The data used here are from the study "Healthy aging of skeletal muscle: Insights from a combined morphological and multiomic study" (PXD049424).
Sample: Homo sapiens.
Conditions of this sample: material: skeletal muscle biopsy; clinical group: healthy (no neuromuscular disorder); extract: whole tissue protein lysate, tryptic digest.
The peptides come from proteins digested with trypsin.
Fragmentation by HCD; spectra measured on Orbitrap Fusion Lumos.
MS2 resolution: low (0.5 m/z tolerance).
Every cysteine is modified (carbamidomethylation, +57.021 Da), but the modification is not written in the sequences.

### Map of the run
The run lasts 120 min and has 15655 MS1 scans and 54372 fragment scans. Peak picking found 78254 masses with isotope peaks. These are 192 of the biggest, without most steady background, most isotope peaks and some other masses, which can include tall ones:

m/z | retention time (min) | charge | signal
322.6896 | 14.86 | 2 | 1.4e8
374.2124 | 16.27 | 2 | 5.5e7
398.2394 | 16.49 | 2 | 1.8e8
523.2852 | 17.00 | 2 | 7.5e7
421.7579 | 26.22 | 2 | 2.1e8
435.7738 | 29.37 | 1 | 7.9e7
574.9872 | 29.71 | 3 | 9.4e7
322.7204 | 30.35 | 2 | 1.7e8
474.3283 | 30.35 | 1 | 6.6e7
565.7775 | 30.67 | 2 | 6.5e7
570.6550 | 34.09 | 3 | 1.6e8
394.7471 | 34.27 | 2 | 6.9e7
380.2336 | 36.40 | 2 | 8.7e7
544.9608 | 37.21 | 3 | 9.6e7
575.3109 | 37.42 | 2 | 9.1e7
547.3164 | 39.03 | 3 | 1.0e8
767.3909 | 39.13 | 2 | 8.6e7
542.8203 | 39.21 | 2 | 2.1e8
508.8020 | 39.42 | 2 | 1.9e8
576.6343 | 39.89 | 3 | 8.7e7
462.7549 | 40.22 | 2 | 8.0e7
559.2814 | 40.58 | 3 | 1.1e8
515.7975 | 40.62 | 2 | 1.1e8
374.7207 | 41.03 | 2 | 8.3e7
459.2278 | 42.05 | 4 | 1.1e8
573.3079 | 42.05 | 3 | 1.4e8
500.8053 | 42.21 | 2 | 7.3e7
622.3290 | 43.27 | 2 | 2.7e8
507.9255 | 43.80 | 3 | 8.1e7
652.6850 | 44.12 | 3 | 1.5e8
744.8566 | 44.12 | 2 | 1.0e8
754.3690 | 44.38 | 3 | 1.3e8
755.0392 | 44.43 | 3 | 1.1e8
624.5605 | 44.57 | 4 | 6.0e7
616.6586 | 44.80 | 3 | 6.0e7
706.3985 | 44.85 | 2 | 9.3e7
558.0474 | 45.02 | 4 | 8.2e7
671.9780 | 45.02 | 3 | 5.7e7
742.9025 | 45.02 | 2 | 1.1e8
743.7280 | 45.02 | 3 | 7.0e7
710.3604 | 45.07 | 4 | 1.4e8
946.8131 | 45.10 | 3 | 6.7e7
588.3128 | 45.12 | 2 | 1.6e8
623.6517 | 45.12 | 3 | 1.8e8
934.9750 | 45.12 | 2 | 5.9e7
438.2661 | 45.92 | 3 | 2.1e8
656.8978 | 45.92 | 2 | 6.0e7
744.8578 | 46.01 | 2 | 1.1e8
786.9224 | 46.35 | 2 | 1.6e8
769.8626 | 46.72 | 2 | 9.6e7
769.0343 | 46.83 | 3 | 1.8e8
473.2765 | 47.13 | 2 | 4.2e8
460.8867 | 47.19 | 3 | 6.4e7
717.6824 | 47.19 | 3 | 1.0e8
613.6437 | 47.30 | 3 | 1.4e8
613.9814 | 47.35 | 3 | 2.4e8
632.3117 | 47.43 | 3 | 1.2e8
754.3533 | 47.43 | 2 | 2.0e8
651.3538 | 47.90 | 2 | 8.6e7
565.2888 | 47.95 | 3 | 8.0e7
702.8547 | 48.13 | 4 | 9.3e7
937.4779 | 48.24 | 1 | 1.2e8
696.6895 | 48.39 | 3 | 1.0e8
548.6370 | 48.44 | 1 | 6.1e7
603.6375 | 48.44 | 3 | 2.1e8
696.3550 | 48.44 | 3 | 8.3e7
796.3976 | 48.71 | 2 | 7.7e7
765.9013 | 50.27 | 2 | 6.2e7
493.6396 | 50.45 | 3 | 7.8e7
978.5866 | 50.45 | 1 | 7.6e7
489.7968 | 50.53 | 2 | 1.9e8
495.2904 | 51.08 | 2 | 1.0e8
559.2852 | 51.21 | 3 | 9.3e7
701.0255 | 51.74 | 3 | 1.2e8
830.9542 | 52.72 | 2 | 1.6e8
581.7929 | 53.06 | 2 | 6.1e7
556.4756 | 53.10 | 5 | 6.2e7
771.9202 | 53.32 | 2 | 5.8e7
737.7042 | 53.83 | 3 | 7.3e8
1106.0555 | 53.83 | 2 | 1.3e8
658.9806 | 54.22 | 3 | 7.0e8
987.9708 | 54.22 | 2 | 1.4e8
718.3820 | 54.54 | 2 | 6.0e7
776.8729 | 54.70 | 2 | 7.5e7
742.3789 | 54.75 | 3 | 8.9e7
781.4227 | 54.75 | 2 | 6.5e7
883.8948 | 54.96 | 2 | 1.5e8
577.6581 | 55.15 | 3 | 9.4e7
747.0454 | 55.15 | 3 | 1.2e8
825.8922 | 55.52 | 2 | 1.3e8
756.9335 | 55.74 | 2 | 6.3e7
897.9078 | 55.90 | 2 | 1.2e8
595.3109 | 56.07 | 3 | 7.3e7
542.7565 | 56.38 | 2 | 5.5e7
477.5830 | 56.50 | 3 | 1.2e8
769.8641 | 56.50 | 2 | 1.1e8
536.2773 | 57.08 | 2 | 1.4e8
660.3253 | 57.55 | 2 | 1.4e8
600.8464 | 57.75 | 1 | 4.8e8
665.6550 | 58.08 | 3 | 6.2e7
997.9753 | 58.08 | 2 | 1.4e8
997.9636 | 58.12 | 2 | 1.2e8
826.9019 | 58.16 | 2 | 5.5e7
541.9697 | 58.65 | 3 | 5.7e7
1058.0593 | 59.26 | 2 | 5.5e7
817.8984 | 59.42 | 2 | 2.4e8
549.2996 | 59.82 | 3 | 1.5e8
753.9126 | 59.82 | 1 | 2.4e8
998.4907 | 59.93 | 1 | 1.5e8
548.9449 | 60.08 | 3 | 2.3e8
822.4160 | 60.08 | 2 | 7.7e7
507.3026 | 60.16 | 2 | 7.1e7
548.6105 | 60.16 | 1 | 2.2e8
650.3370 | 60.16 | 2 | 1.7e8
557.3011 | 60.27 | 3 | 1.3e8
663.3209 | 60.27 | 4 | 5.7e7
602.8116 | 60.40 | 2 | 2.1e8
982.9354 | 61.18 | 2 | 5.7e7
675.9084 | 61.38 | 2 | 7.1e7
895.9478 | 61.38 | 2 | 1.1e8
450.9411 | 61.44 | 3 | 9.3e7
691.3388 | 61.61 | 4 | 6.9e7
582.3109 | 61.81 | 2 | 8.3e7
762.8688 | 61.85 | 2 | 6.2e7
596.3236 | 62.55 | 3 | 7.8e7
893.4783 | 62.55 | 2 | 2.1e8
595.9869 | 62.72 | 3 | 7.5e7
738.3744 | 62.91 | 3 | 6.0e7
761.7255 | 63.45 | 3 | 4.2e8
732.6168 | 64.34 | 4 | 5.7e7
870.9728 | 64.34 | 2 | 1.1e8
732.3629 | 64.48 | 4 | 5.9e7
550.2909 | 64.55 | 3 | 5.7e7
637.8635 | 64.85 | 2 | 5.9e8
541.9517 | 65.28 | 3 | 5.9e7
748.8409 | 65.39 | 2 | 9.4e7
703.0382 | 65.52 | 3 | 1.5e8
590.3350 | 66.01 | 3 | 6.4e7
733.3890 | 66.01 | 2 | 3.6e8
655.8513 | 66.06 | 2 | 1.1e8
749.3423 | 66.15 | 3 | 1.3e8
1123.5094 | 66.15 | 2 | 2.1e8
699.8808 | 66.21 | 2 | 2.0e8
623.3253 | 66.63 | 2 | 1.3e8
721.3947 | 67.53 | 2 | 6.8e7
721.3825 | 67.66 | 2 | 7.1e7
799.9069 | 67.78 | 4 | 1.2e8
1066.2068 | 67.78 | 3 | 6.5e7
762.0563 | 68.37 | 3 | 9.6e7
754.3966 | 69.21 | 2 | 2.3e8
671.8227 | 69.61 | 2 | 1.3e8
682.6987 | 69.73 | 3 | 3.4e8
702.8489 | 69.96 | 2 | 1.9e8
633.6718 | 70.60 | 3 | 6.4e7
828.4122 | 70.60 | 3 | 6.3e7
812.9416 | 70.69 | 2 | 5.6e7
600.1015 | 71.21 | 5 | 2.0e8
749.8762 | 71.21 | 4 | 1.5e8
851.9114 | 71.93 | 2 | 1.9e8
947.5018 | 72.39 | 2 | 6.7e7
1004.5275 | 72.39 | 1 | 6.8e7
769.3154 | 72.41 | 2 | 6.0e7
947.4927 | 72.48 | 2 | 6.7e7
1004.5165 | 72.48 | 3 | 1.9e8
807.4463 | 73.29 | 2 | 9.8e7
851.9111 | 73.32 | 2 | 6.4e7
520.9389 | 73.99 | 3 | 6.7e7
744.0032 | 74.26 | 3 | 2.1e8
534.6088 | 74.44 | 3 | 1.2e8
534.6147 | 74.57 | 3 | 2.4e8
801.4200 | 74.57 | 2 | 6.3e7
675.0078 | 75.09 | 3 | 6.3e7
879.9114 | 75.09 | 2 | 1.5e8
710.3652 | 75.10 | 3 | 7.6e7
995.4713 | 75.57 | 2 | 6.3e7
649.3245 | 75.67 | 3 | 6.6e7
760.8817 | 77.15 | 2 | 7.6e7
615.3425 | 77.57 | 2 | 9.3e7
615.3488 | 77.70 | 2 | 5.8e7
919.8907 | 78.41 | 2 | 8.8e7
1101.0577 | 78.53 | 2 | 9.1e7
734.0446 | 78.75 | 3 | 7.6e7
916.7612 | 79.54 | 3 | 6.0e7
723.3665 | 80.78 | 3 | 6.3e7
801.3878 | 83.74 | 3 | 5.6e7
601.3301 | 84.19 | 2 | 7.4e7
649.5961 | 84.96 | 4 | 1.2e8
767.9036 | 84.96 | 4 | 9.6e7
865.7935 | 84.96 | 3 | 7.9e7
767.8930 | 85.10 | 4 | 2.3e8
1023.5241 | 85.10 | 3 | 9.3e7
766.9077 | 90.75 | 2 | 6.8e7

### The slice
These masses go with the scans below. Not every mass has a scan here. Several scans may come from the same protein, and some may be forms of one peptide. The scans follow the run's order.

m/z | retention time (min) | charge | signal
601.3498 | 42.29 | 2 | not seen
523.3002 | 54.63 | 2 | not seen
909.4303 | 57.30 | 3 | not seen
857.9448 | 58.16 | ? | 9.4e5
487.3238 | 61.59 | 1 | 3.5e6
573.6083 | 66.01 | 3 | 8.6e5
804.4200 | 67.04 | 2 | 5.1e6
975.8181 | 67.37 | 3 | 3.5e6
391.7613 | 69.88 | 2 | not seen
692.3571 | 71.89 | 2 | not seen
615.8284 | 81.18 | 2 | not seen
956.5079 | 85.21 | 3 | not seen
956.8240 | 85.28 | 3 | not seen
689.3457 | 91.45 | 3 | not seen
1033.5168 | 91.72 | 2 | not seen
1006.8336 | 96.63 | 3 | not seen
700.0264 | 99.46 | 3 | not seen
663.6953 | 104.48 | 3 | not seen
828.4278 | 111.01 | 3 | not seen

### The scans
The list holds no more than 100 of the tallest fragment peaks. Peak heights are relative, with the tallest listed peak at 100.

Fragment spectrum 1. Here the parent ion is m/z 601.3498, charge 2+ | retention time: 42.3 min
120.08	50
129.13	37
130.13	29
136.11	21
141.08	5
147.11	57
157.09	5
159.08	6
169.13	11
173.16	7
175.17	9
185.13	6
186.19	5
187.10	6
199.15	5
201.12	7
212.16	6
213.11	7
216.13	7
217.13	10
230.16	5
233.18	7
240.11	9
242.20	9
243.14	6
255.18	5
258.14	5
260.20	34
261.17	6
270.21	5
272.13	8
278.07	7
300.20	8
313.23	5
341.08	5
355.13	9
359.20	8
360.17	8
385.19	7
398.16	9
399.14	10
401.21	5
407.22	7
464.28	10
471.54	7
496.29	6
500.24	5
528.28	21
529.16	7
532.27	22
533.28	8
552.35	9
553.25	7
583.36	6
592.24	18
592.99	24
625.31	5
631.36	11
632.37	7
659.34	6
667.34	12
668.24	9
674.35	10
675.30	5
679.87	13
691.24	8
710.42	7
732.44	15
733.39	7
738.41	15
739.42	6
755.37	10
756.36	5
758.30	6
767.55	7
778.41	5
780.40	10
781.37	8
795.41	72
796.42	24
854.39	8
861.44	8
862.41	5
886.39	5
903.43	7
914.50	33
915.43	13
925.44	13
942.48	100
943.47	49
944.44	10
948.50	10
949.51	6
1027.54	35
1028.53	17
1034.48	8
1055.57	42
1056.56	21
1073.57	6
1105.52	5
Proposed sequence: RLEEPLGFIK
Est. probability: 0.99
Could also be: nothing close
From: Synaptophysin-like protein 2 (SYPL2, Q5VXT5)
Marked peaks: b8 (942.48), b7 (795.41), y1 (147.11), imm(F) (120.08), b8 M+1 (943.47), b9 (1055.57), a1 (129.13), a9 or y9-H2O (1027.54), y2 (260.20), a8 or y8-H2O (914.50), b7 M+1 (796.42), b4 (528.28), b9 M+1 (1056.56), p-H2O^2+ (592.24), b6 (738.41), b8-NH3 (925.44), b3 (399.14), y6 (674.35), y4 (464.28), a2 or y2-H2O (242.20), a6 (710.42), y3 (407.22), b4 M+1 (529.16), b6 M+1 (739.42), b7-NH3 (778.41), y6 M+1 (675.30), a4 (500.24), b5 (625.31), b2 (270.21)

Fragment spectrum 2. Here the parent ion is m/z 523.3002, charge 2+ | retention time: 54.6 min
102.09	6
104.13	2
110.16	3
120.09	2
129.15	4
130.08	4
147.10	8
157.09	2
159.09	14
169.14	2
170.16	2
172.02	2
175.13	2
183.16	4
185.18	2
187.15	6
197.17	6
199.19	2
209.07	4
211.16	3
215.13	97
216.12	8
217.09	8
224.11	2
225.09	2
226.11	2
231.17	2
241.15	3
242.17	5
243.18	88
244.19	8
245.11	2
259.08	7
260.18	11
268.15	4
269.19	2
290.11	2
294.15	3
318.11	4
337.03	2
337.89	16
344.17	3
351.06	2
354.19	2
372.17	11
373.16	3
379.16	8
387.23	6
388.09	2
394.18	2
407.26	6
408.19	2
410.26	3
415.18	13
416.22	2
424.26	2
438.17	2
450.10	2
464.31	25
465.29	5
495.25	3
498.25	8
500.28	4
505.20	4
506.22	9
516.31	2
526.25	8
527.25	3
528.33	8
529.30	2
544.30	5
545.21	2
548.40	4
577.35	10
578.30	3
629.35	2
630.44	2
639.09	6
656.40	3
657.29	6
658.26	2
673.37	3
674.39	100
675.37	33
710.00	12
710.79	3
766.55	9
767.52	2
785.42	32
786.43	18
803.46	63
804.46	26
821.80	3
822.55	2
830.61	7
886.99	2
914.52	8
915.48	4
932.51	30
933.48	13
Relative to scan 1, this peptide measures about 156.10 Da lighter. The peaks in common include scan 1's y1, y2, y3, y4 and y6. Moved by the same mass: that scan's b3 to 243.18 (b2 here), b4 to 372.17 (b3 here).
Proposed sequence: LEEPLGFIK
Est. probability: 0.99
Could also be: nothing close
From: Synaptophysin-like protein 2 (SYPL2, Q5VXT5)
Marked peaks: y6 (674.39), a2 (215.13), b2 (243.18), y7 (803.46), y6 M+1 (675.37), y8 (932.51), y7 M+1 (804.46), y4 (464.31), y6^2+ (337.89), y8 M+1 (933.48), y2 (260.18), b3 (372.17), y5 (577.35), y1 (147.10), y8-H2O (914.52), y3 (407.26), y4 M+1 (465.29), y2-H2O (242.17), y1-H2O (129.15), b3 M+1 (373.16), y5 M+1 (578.30), y6-H2O (656.40), a3 (344.17), imm(F) (120.09), b3-H2O (354.19), y3 M+1 (408.19)

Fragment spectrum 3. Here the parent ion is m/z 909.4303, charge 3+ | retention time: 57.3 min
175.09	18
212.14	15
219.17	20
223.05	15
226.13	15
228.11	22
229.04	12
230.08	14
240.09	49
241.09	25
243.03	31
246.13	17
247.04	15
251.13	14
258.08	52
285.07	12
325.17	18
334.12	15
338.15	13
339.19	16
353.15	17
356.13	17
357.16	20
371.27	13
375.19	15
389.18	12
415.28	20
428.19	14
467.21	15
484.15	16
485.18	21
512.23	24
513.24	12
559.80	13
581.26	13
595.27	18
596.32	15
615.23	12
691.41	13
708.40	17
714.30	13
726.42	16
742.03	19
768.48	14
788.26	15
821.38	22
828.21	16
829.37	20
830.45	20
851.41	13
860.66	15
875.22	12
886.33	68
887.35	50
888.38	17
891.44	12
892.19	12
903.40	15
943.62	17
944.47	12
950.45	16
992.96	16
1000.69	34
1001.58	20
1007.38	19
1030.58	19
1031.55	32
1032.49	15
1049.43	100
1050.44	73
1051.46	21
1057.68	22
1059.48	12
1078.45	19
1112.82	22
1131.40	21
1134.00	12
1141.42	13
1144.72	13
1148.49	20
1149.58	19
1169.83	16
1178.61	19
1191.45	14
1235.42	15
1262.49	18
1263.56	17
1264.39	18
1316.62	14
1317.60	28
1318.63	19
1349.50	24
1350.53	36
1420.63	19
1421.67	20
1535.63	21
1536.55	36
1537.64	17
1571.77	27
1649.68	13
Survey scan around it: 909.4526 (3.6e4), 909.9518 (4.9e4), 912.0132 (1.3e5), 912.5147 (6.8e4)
Proposed sequence: EQINQLTSYIDASN[Deamidated]VYGSTEHEAR
Est. probability: 0.50
Could also be: EQINQLTSYIDASNVYGSTEHEAR isolated at M+1 [0.35]; another sequence or form [0.15]
From: Peroxidasin homolog (PXDN, Q92626)
Marked peaks for the leading candidate: y9 (1049.43), y9 M+1 (1050.44), y8 (886.33), b2 (258.08), b2-H2O (240.09), y12 (1350.53), y14 (1536.55), y18^2+ (1000.69), b4^2+ (243.03), y4 (512.23), y19^2+ (1057.68), y2-H2O (228.11), b4 (485.18), y3-H2O (357.16), y10 (1148.49), y7^2+ (415.28), y7 (829.37), y13 (1421.67), y21^2+ (1178.61), y1 (175.09), b5-H2O (595.27), b3-H2O (353.15), y14 M+1 (1537.64), y11 (1263.56), y2 (246.13), b6 (726.42), y17^2+ (950.45), b18^2+ (992.96), y3 (375.19), p-H2O^3+ (903.40), b4-H2O (467.21), a2 (230.08), y15 (1649.68), b9-H2O (1059.48)

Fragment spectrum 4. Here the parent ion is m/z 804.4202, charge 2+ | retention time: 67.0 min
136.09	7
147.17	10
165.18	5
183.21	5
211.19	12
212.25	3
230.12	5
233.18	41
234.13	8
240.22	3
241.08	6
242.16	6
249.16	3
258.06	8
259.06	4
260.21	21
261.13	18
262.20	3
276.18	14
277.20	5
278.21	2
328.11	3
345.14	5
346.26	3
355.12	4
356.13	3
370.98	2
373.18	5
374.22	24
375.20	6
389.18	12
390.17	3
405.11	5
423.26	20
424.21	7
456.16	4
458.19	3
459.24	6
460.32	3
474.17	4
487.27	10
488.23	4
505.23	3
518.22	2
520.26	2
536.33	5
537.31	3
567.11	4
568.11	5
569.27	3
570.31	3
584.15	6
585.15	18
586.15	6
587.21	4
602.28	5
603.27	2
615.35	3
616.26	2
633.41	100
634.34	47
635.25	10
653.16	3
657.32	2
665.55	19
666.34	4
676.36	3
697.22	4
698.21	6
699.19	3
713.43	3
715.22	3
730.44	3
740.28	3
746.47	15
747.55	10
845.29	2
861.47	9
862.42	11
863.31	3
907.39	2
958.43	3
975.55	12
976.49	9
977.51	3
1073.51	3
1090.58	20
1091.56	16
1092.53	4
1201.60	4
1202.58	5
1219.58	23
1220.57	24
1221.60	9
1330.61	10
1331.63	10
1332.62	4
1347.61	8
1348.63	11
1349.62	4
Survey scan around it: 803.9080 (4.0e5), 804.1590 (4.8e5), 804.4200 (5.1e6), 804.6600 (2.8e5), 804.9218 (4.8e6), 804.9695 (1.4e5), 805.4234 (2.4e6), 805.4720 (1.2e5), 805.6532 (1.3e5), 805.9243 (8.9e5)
Proposed sequence: LFQEDNDIPLYLK
Est. probability: 0.99
Could also be: nothing close
From: Cytochrome c oxidase subunit 7A1, mitochondrial (COX7A1, P24310)
Marked peaks: y5 (633.41), y5 M+1 (634.34), a2 (233.18), y6^2+ (374.22), y10 (1219.58), y2 (260.21), y3 (423.26), y9 (1090.58), y11-H2O^2+ (665.55), b2 (261.13), y9 M+1 (1091.56), y6 (746.47), y8 (975.55), b3 (389.18), b11 (1348.63), b7 (862.42), b11-H2O or y11-NH3 (1330.61), y1 (147.17), y8 M+1 (976.49), y7 (861.47), y11 (1347.61), y3 M+1 (424.21), imm(Y) (136.09), y2-H2O (242.16), y4 (536.33), y10-NH3 (1202.58), y10-H2O (1201.60), b11 M+1 (1349.62), b7 M+1 (863.31), y9-NH3 (1073.51), b3 M+1 (390.17), b4 (518.22), b7-NH3 (845.29)

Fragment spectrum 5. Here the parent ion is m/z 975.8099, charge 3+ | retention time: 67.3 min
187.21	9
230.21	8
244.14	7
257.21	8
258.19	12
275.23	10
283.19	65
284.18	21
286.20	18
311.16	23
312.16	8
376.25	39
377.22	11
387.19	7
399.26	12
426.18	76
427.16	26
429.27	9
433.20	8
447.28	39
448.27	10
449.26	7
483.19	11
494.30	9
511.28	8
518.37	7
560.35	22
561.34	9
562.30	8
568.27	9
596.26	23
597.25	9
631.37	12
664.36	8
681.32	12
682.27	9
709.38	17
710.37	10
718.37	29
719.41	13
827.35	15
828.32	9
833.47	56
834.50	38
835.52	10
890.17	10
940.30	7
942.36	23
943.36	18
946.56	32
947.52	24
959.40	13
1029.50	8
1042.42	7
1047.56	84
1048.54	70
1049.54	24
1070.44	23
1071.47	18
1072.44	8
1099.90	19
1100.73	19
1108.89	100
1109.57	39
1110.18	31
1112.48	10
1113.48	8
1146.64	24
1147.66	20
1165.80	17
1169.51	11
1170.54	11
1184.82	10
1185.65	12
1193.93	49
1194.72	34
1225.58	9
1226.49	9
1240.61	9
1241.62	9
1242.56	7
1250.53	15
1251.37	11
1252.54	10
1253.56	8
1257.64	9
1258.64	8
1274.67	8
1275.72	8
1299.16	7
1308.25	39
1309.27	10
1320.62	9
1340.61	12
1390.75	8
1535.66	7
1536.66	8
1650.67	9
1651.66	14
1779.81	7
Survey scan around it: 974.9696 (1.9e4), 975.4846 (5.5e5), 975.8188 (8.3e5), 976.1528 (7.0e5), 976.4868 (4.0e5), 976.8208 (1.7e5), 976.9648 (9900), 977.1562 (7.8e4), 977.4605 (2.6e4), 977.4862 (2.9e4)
Proposed sequence: YFDLGLPN[Deamidated]RDQTDDQVTIDSALATQK
Est. probability: 0.50
Could also be: YFDLGLPNRDQ[Deamidated]TDDQVTIDSALATQK [0.35]; YFDLGLPNRDQTDDQ[Deamidated]VTIDSALATQK [0.10]
The fragments leave the site open.
From: Isocitrate dehydrogenase [NADP], mitochondrial (IDH2, P48735)
Marked peaks for the leading candidate: y20^2+ (1108.89), y10 (1047.56), b3 (426.18), y10 M+1 (1048.54), a2 (283.19), y8 (833.47), y22^2+ (1193.93), y4 (447.28), y24^2+ (1308.25), y3 (376.25), y8 M+1 (834.50), y9 (946.56), y7 (718.37), b3 M+1 (427.16), y9 M+1 (947.52), y11 (1146.64), b5 (596.26), b2 (311.16), y5 (560.35), y11 M+1 (1147.66), y21^2+ (1165.80), b6 (709.38), y23^2+ (1250.53), b14 (1651.66), y7 M+1 (719.41), y6 (631.37), y2-NH3 (258.19), y3 M+1 (377.22), y4 M+1 (448.27), b6 M+1 (710.37), y2 (275.23), y5 M+1 (561.34), a5 (568.27), b5 M+1 (597.25), y4-H2O (429.27), b11 (1320.62), y12-NH3 (1257.64), y12-NH3 M+1 (1258.64), a4 (511.28), b23^2+ (1275.72), b13 (1536.66), y2-H2O (257.21), y10-H2O (1029.50), y12 (1274.67), y24-H2O^2+ (1299.16), b16^2+ (940.30), b15 (1779.81)

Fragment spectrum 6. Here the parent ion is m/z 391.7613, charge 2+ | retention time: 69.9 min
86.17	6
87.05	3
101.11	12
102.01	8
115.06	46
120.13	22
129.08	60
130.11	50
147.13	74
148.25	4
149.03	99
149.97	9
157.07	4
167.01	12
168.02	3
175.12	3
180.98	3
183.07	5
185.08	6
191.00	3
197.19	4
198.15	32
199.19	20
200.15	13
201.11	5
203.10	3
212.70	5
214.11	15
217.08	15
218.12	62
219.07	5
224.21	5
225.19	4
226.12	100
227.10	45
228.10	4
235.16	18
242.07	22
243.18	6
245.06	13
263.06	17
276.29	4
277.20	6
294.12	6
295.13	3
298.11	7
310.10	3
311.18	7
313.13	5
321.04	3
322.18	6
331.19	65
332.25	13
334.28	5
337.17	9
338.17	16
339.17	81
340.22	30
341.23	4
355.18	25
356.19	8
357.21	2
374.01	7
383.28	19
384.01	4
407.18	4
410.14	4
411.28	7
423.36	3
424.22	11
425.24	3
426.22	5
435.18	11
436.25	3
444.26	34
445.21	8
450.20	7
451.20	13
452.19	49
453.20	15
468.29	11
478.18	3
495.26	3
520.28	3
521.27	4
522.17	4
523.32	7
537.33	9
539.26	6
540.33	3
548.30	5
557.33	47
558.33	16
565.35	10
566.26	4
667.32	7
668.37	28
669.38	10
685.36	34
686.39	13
Proposed sequence: PKSLLPK
Est. probability: 0.80
Could also be: another sequence or form [0.20]
Marked peaks: b2 (226.12), y3-H2O (339.17), y1 (147.13), y1-H2O (129.08), y5 (557.33), y6 (685.36), a2 (198.15), y6-NH3 (668.37), y5 M+1 (558.33), y6 M+1 (686.39), y6-NH3 M+1 (669.38), imm(L/I) (86.17), b4 (426.22), b3 (313.13), b5-H2O (521.27)

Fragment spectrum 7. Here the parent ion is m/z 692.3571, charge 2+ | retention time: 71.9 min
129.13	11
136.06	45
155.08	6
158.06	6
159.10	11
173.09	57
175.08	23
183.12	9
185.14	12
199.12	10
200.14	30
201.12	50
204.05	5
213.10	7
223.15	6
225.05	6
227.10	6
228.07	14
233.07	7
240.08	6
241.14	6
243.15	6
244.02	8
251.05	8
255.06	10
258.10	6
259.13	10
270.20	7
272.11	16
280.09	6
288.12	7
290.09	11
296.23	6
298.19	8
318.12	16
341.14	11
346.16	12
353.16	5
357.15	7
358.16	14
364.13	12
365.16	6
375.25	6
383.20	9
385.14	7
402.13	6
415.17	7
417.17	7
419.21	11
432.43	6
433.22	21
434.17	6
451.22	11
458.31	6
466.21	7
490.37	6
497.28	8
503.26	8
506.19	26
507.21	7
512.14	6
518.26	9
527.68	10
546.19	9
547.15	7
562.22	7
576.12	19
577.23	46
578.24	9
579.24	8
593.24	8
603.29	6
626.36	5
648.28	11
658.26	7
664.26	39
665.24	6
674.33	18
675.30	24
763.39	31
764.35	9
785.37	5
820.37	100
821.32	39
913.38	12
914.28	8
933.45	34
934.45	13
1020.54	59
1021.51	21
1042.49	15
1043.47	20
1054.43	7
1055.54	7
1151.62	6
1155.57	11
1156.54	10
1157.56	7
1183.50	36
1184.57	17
Proposed sequence: SLYSLGWASFPR
Est. probability: 0.99
Could also be: nothing close
From: Cytochrome c oxidase subunit 7A1, mitochondrial (COX7A1, P24310)
Marked peaks: y7 (820.37), y9 (1020.54), a2 (173.09), b2 (201.12), y5 (577.23), imm(Y) (136.06), y7 M+1 (821.32), y10 (1183.50), y8 (933.45), y6 (763.39), y4 (506.19), y1 (175.08), b4-H2O (433.22), y9 M+1 (1021.51), y10 M+1 (1184.57), y2 (272.11), y8 M+1 (934.45), b3-H2O (346.16), b3 (364.13), y3 (419.21), b4 (451.22), imm(W) (159.10), y2-NH3 (255.06), y6 M+1 (764.35), b2-H2O (183.12), y5 M+1 (578.24), b5-H2O (546.19), a6 (593.24), y4 M+1 (507.21), b6-H2O (603.29), y1-NH3 (158.06)

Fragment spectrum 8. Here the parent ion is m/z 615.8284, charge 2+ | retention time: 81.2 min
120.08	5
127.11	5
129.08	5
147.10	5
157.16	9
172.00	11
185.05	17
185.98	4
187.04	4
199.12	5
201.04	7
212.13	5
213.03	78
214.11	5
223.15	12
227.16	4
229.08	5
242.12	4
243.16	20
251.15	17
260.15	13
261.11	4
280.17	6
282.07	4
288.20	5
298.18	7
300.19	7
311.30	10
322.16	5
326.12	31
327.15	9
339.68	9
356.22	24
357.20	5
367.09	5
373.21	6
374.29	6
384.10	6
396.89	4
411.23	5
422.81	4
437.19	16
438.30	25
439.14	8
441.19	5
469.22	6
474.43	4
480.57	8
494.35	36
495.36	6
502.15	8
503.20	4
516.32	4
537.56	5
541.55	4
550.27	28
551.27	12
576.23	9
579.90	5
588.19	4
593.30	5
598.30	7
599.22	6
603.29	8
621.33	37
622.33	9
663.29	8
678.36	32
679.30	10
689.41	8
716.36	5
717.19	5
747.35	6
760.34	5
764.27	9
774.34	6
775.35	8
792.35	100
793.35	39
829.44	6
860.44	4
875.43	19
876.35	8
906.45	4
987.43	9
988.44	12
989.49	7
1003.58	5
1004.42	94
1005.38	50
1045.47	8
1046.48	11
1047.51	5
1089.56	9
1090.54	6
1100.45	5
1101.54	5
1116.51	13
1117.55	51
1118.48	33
Proposed sequence: LELQMNQNIK
Est. probability: 0.99
Could also be: nothing close
From: Protein FAM81A (FAM81A, Q8TBF8)
Marked peaks: y9 (1117.55), y9 M+1 (1118.48), y9-H2O^2+ (550.27), y7^2+ (438.30), b3 (356.22), b2 (243.16), y7 (875.43), y2 (260.15), y8 (988.44), y4 (502.15), y7 M+1 (876.35), y8 M+1 (989.49), y6 (747.35), a7 (829.44), y1-H2O (129.08), y1 (147.10), y2-H2O (242.12)

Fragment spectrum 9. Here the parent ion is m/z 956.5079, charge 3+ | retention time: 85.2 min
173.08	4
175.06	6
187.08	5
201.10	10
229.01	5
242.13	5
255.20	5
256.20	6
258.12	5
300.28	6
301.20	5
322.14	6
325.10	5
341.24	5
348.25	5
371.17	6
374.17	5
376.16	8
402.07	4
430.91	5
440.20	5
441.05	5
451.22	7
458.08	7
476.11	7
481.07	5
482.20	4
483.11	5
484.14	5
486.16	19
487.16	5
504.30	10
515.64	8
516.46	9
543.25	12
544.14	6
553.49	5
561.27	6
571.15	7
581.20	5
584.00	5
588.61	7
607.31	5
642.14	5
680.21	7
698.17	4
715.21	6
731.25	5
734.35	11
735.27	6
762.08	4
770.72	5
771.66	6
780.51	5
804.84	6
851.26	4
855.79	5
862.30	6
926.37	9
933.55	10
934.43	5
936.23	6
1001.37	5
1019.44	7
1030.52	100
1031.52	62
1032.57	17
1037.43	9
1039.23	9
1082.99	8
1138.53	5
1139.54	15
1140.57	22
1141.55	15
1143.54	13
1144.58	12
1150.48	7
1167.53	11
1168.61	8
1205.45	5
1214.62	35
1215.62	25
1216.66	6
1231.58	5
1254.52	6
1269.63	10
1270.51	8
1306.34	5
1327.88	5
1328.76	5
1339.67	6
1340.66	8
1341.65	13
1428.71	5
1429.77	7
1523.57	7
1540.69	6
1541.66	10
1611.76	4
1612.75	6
Proposed sequence: GGGGFGAGPGPGGLQSGQTIALPAQGLIEFR
Est. probability: 0.90
Could also be: nothing close
From: Transcriptional regulator protein Pur-beta (PURB, Q96QR8)
Marked peaks: y9 (1030.52), y9 M+1 (1031.52), y11 (1214.62), y11 M+1 (1215.62), b7-H2O (486.16), a15 (1139.54), y10 (1143.54), b8-H2O (543.25), y10 M+1 (1144.58), b15 (1167.53), y6 (734.35), a4 (201.10), y8 (933.55), b7 (504.30), b13 (926.37), b15 M+1 (1168.61), b5 (376.16), y3 (451.22), b15-NH3 (1150.48), y2 (322.14), b19 (1540.69), y6 M+1 (735.27), b8 (561.27), b16 (1254.52), y1 (175.06), b10 (715.21), y12 M+1 (1328.76), b4 (229.01), y12 (1327.88), y13 (1428.71), y8 M+1 (934.43), b7-H2O M+1 (487.16)

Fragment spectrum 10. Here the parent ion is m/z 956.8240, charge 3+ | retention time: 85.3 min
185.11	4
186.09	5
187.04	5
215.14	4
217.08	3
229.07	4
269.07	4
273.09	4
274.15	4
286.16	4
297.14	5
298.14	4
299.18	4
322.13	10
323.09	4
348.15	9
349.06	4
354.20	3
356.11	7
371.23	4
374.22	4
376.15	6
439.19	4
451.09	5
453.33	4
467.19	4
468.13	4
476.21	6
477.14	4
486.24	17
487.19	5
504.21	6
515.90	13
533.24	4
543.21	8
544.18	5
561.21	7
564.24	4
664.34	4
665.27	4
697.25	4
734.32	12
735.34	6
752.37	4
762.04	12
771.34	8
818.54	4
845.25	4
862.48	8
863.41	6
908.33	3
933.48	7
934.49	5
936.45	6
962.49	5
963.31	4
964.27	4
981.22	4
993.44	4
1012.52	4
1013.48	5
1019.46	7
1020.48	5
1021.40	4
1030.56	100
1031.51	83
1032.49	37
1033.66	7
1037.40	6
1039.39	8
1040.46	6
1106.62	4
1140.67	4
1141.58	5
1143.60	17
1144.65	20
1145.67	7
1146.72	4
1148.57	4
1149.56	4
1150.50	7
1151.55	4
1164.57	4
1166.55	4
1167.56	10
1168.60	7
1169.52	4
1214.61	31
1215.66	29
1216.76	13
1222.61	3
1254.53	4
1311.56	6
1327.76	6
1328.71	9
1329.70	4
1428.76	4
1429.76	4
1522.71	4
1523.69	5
Compared with scan 9, the neutral mass is about 0.95 Da heavier. The peaks in common include scan 9's y2, y6, y8, y9, y10, y11, y12 and y13.
Proposed sequence: GGGGFGAGPGPGGLQSGQ[Deamidated]TIALPAQGLIEFR
Est. probability: 0.70
Could also be: GGGGFGAGPGPGGLQ[Deamidated]SGQTIALPAQGLIEFR [0.15]
The fragments leave the site open.
From: Transcriptional regulator protein Pur-beta (PURB, Q96QR8)
Marked peaks for the leading candidate: y9 (1030.56), y9 M+1 (1031.51), y11 (1214.61), y11 M+1 (1215.66), b7-H2O (486.24), y10 (1143.60), y9^2+ (515.90), y6 (734.32), y2 (322.13), b15 (1167.56), a5 (348.15), b8-H2O (543.21), b14 (1039.39), b19^2+ (771.34), y7 (862.48), y8 (933.48), b8 (561.21), b15 M+1 (1168.60), b7 (504.21), y6 M+1 (735.34), y12 (1327.76), b5 (376.15), b14 M+1 (1040.46), b17 (1311.56), y8 M+1 (934.49), y9-NH3 (1013.48), b7-H2O M+1 (487.19), b19-H2O (1523.69), y13 (1428.76), y13 M+1 (1429.76), y9-H2O (1012.52), b4 (229.07), b10-H2O (697.25), y4 (564.24), b16 (1254.53), b13-H2O (908.33)

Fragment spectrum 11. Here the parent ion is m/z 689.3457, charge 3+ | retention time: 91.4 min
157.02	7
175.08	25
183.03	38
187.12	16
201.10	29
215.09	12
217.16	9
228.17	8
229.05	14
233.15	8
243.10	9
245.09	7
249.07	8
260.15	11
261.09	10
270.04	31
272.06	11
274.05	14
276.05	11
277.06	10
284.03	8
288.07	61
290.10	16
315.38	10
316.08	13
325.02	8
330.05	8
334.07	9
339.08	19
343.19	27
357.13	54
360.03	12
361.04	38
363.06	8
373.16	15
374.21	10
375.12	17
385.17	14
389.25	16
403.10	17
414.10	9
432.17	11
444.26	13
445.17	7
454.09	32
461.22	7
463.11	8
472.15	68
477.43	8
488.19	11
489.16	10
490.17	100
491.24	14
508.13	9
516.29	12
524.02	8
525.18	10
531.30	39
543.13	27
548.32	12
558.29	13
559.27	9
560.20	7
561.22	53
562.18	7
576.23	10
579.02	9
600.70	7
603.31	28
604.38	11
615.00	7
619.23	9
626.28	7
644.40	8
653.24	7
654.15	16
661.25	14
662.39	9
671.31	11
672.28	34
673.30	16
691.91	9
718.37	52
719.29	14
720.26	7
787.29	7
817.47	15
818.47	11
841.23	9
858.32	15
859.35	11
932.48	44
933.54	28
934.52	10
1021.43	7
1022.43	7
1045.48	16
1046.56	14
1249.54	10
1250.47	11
Proposed sequence: GDGANPFQAYLDVDLTLTR
Est. probability: 0.99
Could also be: nothing close
From: Reticulon-2 (RTN2, O75298)
Marked peaks: y4 (490.17), y6 (718.37), y8 (932.48), y8 M+1 (933.54), y5 (603.31), y1 (175.08), y9 (1045.48), y3 (389.25), y7 (817.47), b9 (858.32), y6 M+1 (719.29), y4 M+1 (491.24), y9 M+1 (1046.56), y2 (276.05), y5 M+1 (604.38), b12 (1249.54), b7^2+ (330.05), y1-H2O (157.02), b8 (787.29), b10 (1021.43)

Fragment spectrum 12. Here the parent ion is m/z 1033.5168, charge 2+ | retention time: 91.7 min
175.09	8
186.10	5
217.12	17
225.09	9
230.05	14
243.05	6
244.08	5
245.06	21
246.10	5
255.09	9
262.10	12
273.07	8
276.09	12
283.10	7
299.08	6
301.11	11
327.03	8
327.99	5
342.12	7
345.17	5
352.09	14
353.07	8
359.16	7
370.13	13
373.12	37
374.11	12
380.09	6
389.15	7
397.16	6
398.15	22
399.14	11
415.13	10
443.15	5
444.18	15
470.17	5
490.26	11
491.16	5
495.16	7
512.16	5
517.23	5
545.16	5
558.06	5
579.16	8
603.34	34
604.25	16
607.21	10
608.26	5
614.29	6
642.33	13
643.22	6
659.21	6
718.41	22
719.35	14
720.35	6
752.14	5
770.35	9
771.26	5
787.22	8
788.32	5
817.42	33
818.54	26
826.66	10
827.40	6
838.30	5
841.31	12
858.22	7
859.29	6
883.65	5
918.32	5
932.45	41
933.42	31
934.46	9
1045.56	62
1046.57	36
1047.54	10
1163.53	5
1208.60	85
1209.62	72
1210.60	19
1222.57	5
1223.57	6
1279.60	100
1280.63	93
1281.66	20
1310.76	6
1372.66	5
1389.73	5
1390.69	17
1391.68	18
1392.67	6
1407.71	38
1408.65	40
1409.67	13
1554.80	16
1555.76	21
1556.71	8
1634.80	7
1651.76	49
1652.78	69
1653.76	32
The same neutral mass as scan 11, at another charge and at about the same time. Recurring here: scan 11's y2, y3, y4, y5, y6, y7, y8 and y9.
Proposed sequence: GDGANPFQAYLDVDLTLTR
Est. probability: 0.99
Could also be: nothing close
From: Reticulon-2 (RTN2, O75298)
Marked peaks: y11 (1279.60), y11 M+1 (1280.63), y10 (1208.60), y10 M+1 (1209.62), y9 (1045.56), y14 (1651.76), y8 (932.45), y12 M+1 (1408.65), y12 (1407.71), y9 M+1 (1046.57), y5 (603.34), y7 (817.42), y8 M+1 (933.42), b5-NH3 (398.15), y6 (718.41), y12-NH3 M+1 (1391.68), y12-NH3 (1390.69), y5 M+1 (604.25), y13 (1554.80), b3 (230.05), b7-NH3 (642.33), b9-NH3 (841.31), y2 (276.09), y4 (490.26), b4 (301.11), b5 (415.13), y14^2+ (826.66), b8-NH3 (770.35), b8 (787.22), y1 (175.09), a4 (273.07), y3 (389.15), b4-H2O (283.10), b9 (858.22), b6-NH3 (495.16), y14-NH3 (1634.80), b5-H2O (397.16), b7-NH3 M+1 (643.22), b7 (659.21), y12-H2O (1389.73), y15^2+ (883.65), b8-NH3 M+1 (771.26), b6 (512.16), y4 M+1 (491.16), b8 M+1 (788.32)

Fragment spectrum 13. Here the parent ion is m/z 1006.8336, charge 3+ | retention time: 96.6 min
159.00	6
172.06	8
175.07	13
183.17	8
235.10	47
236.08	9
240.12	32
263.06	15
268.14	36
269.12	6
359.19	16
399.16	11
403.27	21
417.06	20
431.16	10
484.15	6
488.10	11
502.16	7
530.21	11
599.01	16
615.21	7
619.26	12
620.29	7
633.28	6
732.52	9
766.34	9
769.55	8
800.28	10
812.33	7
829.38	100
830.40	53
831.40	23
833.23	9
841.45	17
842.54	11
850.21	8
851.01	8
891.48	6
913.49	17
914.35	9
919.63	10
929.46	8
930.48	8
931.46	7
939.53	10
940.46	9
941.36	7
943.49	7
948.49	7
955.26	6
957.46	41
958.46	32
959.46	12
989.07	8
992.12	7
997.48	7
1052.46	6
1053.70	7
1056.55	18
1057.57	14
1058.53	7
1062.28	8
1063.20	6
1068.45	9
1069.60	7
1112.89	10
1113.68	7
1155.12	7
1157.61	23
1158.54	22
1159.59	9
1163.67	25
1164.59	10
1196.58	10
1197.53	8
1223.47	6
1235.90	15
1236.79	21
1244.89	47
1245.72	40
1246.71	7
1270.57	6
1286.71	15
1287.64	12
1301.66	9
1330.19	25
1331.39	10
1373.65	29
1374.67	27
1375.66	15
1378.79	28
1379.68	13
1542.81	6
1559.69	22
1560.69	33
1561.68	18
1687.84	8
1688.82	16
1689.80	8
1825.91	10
Proposed sequence: DFPGIYTTIN[Deamidated]AHQWSETVQPIMEALR
Est. probability: 0.50
Could also be: DFPGIYTTINAHQ[Deamidated]WSETVQPIMEALR [0.30]; DFPGIYTTINAHQWSETVQ[Deamidated]PIMEALR [0.10]; another sequence or form [0.10]
The fragments leave the site open.
From: COP9 signalosome complex subunit 8 (COPS8, Q99627)
Marked peaks for the leading candidate: y7 (829.38), y7 M+1 (830.40), a2 (235.10), y21^2+ (1244.89), y8 (957.46), y8 M+1 (958.46), y12 (1373.65), y24^2+ (1378.79), y12 M+1 (1374.67), y20^2+ (1163.67), y23^2+ (1330.19), y10 (1157.61), y13 (1559.69), b4 (417.06), y9 (1056.55), y3 (359.19), b2 (263.06), y11 (1286.71), y9 M+1 (1057.57), y1 (175.07), y11 M+1 (1287.64), y5 (619.26), b5 (530.21), y4 (488.10), b4-H2O (399.16), y24^3+ (919.63), y16-H2O^2+ or y8-H2O (939.53), y19^2+ (1112.89), a7 (766.34), y22^2+ (1301.66), y18^2+ (1062.28), y14 (1687.84), y7-NH3 (812.33), y18-H2O^2+ (1053.70), a5 (502.16), y16^2+ (948.49), imm(W) (159.00)

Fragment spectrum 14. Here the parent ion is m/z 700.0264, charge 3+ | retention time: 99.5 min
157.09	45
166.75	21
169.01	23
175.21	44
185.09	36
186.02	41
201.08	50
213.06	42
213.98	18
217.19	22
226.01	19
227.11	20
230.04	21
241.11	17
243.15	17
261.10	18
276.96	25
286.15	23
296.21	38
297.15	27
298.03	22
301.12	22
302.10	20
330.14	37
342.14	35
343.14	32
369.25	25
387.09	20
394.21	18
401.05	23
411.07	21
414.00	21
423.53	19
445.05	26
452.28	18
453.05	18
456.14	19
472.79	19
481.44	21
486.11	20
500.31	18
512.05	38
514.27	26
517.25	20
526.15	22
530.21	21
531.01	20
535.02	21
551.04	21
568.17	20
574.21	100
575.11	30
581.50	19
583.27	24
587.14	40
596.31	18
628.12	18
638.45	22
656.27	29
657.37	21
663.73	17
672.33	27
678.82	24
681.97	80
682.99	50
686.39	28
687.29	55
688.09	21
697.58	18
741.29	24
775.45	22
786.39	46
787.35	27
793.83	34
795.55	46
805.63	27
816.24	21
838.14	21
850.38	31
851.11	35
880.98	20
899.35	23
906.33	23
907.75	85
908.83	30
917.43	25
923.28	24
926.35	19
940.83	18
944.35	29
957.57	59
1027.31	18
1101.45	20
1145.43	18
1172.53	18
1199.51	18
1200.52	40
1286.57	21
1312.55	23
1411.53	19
Proposed sequence: LQEDWDHFEPLLSSLLR
Est. probability: 0.65
Could also be: another sequence or form [0.35]
From: Pyruvate dehydrogenase phosphatase regulatory subunit, mitochondrial (PDPR, Q8NCN5), if the peptide is right
Marked peaks: y3^2+ (201.08), y1-H2O (157.09), y1 (175.21), b9 (1200.52), b5 (672.33), y9^2+ (514.27), b7-H2O or b15^2+ (906.33), b4 (486.11)

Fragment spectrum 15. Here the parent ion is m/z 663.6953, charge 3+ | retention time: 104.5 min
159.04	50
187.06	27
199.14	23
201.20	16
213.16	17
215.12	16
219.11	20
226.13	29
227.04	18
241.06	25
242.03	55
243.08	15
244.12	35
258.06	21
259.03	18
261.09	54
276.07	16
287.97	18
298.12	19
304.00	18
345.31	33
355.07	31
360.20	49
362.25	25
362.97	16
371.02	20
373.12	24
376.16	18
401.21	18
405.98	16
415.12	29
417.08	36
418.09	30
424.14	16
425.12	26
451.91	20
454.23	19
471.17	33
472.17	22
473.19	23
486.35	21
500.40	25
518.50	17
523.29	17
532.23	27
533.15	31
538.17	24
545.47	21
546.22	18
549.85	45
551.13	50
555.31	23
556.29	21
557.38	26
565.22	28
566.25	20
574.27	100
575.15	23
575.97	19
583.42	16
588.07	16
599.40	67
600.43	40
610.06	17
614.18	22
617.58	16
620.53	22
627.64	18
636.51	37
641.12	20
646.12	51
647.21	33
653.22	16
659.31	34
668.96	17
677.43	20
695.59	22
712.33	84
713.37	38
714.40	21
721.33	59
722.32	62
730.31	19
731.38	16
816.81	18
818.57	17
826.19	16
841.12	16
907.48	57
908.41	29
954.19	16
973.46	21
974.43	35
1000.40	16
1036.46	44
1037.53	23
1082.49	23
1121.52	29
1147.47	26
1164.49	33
Proposed sequence: LQEEVLIQEWFTLVNK
Est. probability: 0.99
Could also be: nothing close
From: EH domain-binding protein 1-like protein 1 (EHBP1L1, Q8N3D4)
Marked peaks: y5 (574.27), b6 (712.33), y6 (721.33), y7 (907.48), b2 (242.03), y2 (261.09), imm(W) (159.04), y3 (360.20), y8 (1036.46), b6 M+1 (713.37), y9 (1164.49), y7 M+1 (908.41), y8 M+1 (1037.53), y5 M+1 (575.15), b9 (1082.49), y4 (473.19), y7^2+ (454.23)

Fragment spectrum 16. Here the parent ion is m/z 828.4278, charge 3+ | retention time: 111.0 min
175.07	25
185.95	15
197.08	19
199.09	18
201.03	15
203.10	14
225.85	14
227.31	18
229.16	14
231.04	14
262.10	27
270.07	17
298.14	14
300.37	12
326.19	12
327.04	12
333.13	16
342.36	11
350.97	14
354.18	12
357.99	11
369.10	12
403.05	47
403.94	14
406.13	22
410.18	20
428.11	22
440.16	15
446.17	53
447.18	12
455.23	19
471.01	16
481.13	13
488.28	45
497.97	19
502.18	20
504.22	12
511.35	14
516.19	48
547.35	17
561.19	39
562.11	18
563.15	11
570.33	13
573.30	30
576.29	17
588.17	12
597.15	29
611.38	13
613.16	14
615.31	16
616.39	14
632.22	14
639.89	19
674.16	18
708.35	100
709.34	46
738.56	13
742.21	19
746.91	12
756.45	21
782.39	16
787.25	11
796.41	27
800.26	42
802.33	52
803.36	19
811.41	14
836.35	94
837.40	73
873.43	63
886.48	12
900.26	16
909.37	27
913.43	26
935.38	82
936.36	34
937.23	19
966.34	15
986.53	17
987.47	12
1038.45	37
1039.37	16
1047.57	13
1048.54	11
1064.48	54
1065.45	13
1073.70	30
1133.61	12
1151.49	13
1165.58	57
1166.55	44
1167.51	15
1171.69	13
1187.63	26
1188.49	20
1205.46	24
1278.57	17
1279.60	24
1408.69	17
Proposed sequence: LSSDIVGQLYELTEVQFDLASR
Est. probability: 0.99
Could also be: nothing close
From: FYVE and coiled-coil domain-containing protein 1 (FYCO1, Q9BQS8)
Marked peaks: y6 (708.35), y7 (836.35), y8 (935.38), y10 (1165.58), y9 (1064.48), y4 (446.17), b5 (516.19), b4 (403.05), y6 M+1 (709.34), y10 M+1 (1166.55), b8 (800.26), y5 (561.19), y8 M+1 (936.36), y2 (262.10), b9 (913.43), y1 (175.07), b11 (1205.46), y11^2+ (639.89), y5 M+1 (562.11), b3-H2O (270.07), y11 (1278.57), y3 (333.13), b6 (615.31), b2 (201.03), b4 M+1 (403.94), y9 M+1 (1065.45), y4 M+1 (447.18)

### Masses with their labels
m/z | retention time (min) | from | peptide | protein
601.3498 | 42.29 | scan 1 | RLEEPLGFIK | SYPL2
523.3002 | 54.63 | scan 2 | LEEPLGFIK | SYPL2
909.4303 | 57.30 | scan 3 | EQINQLTSYIDASN[Deamidated]VYGSTEHEAR (modification uncertain) | PXDN
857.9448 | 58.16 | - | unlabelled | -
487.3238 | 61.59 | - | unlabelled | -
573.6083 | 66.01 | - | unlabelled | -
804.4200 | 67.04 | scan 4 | LFQEDNDIPLYLK | COX7A1
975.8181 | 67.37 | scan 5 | YFDLGLPN[Deamidated]RDQTDDQVTIDSALATQK (site uncertain) | IDH2
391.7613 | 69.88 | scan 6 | PKSLLPK (uncertain) | -
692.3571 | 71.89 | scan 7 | SLYSLGWASFPR | COX7A1
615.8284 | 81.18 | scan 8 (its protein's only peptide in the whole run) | LELQMNQNIK | FAM81A (rests on one peptide)
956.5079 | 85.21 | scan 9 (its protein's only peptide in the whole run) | GGGGFGAGPGPGGLQSGQTIALPAQGLIEFR | PURB (rests on one peptide)
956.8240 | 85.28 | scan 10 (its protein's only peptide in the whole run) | GGGGFGAGPGPGGLQSGQ[Deamidated]TIALPAQGLIEFR (site uncertain) | PURB (rests on one peptide)
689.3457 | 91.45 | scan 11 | GDGANPFQAYLDVDLTLTR | RTN2
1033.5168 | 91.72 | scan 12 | GDGANPFQAYLDVDLTLTR | RTN2
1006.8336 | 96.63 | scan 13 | DFPGIYTTIN[Deamidated]AHQWSETVQPIMEALR (site uncertain) | COPS8
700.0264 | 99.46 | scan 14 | LQEDWDHFEPLLSSLLR (uncertain) | PDPR, if the peptide is right
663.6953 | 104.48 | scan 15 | LQEEVLIQEWFTLVNK | EHBP1L1
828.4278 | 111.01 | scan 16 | LSSDIVGQLYELTEVQFDLASR | FYCO1

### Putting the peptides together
- Scans 1 and 2: 2 peptides of Synaptophysin-like protein 2 (SYPL2, Q5VXT5). These scans cover residues 30-39 of its 272 residues.
- Scans 4 and 7: 2 peptides of Cytochrome c oxidase subunit 7A1, mitochondrial (COX7A1, P24310). These scans cover residues 32-44 and 67-78 of its 79 residues.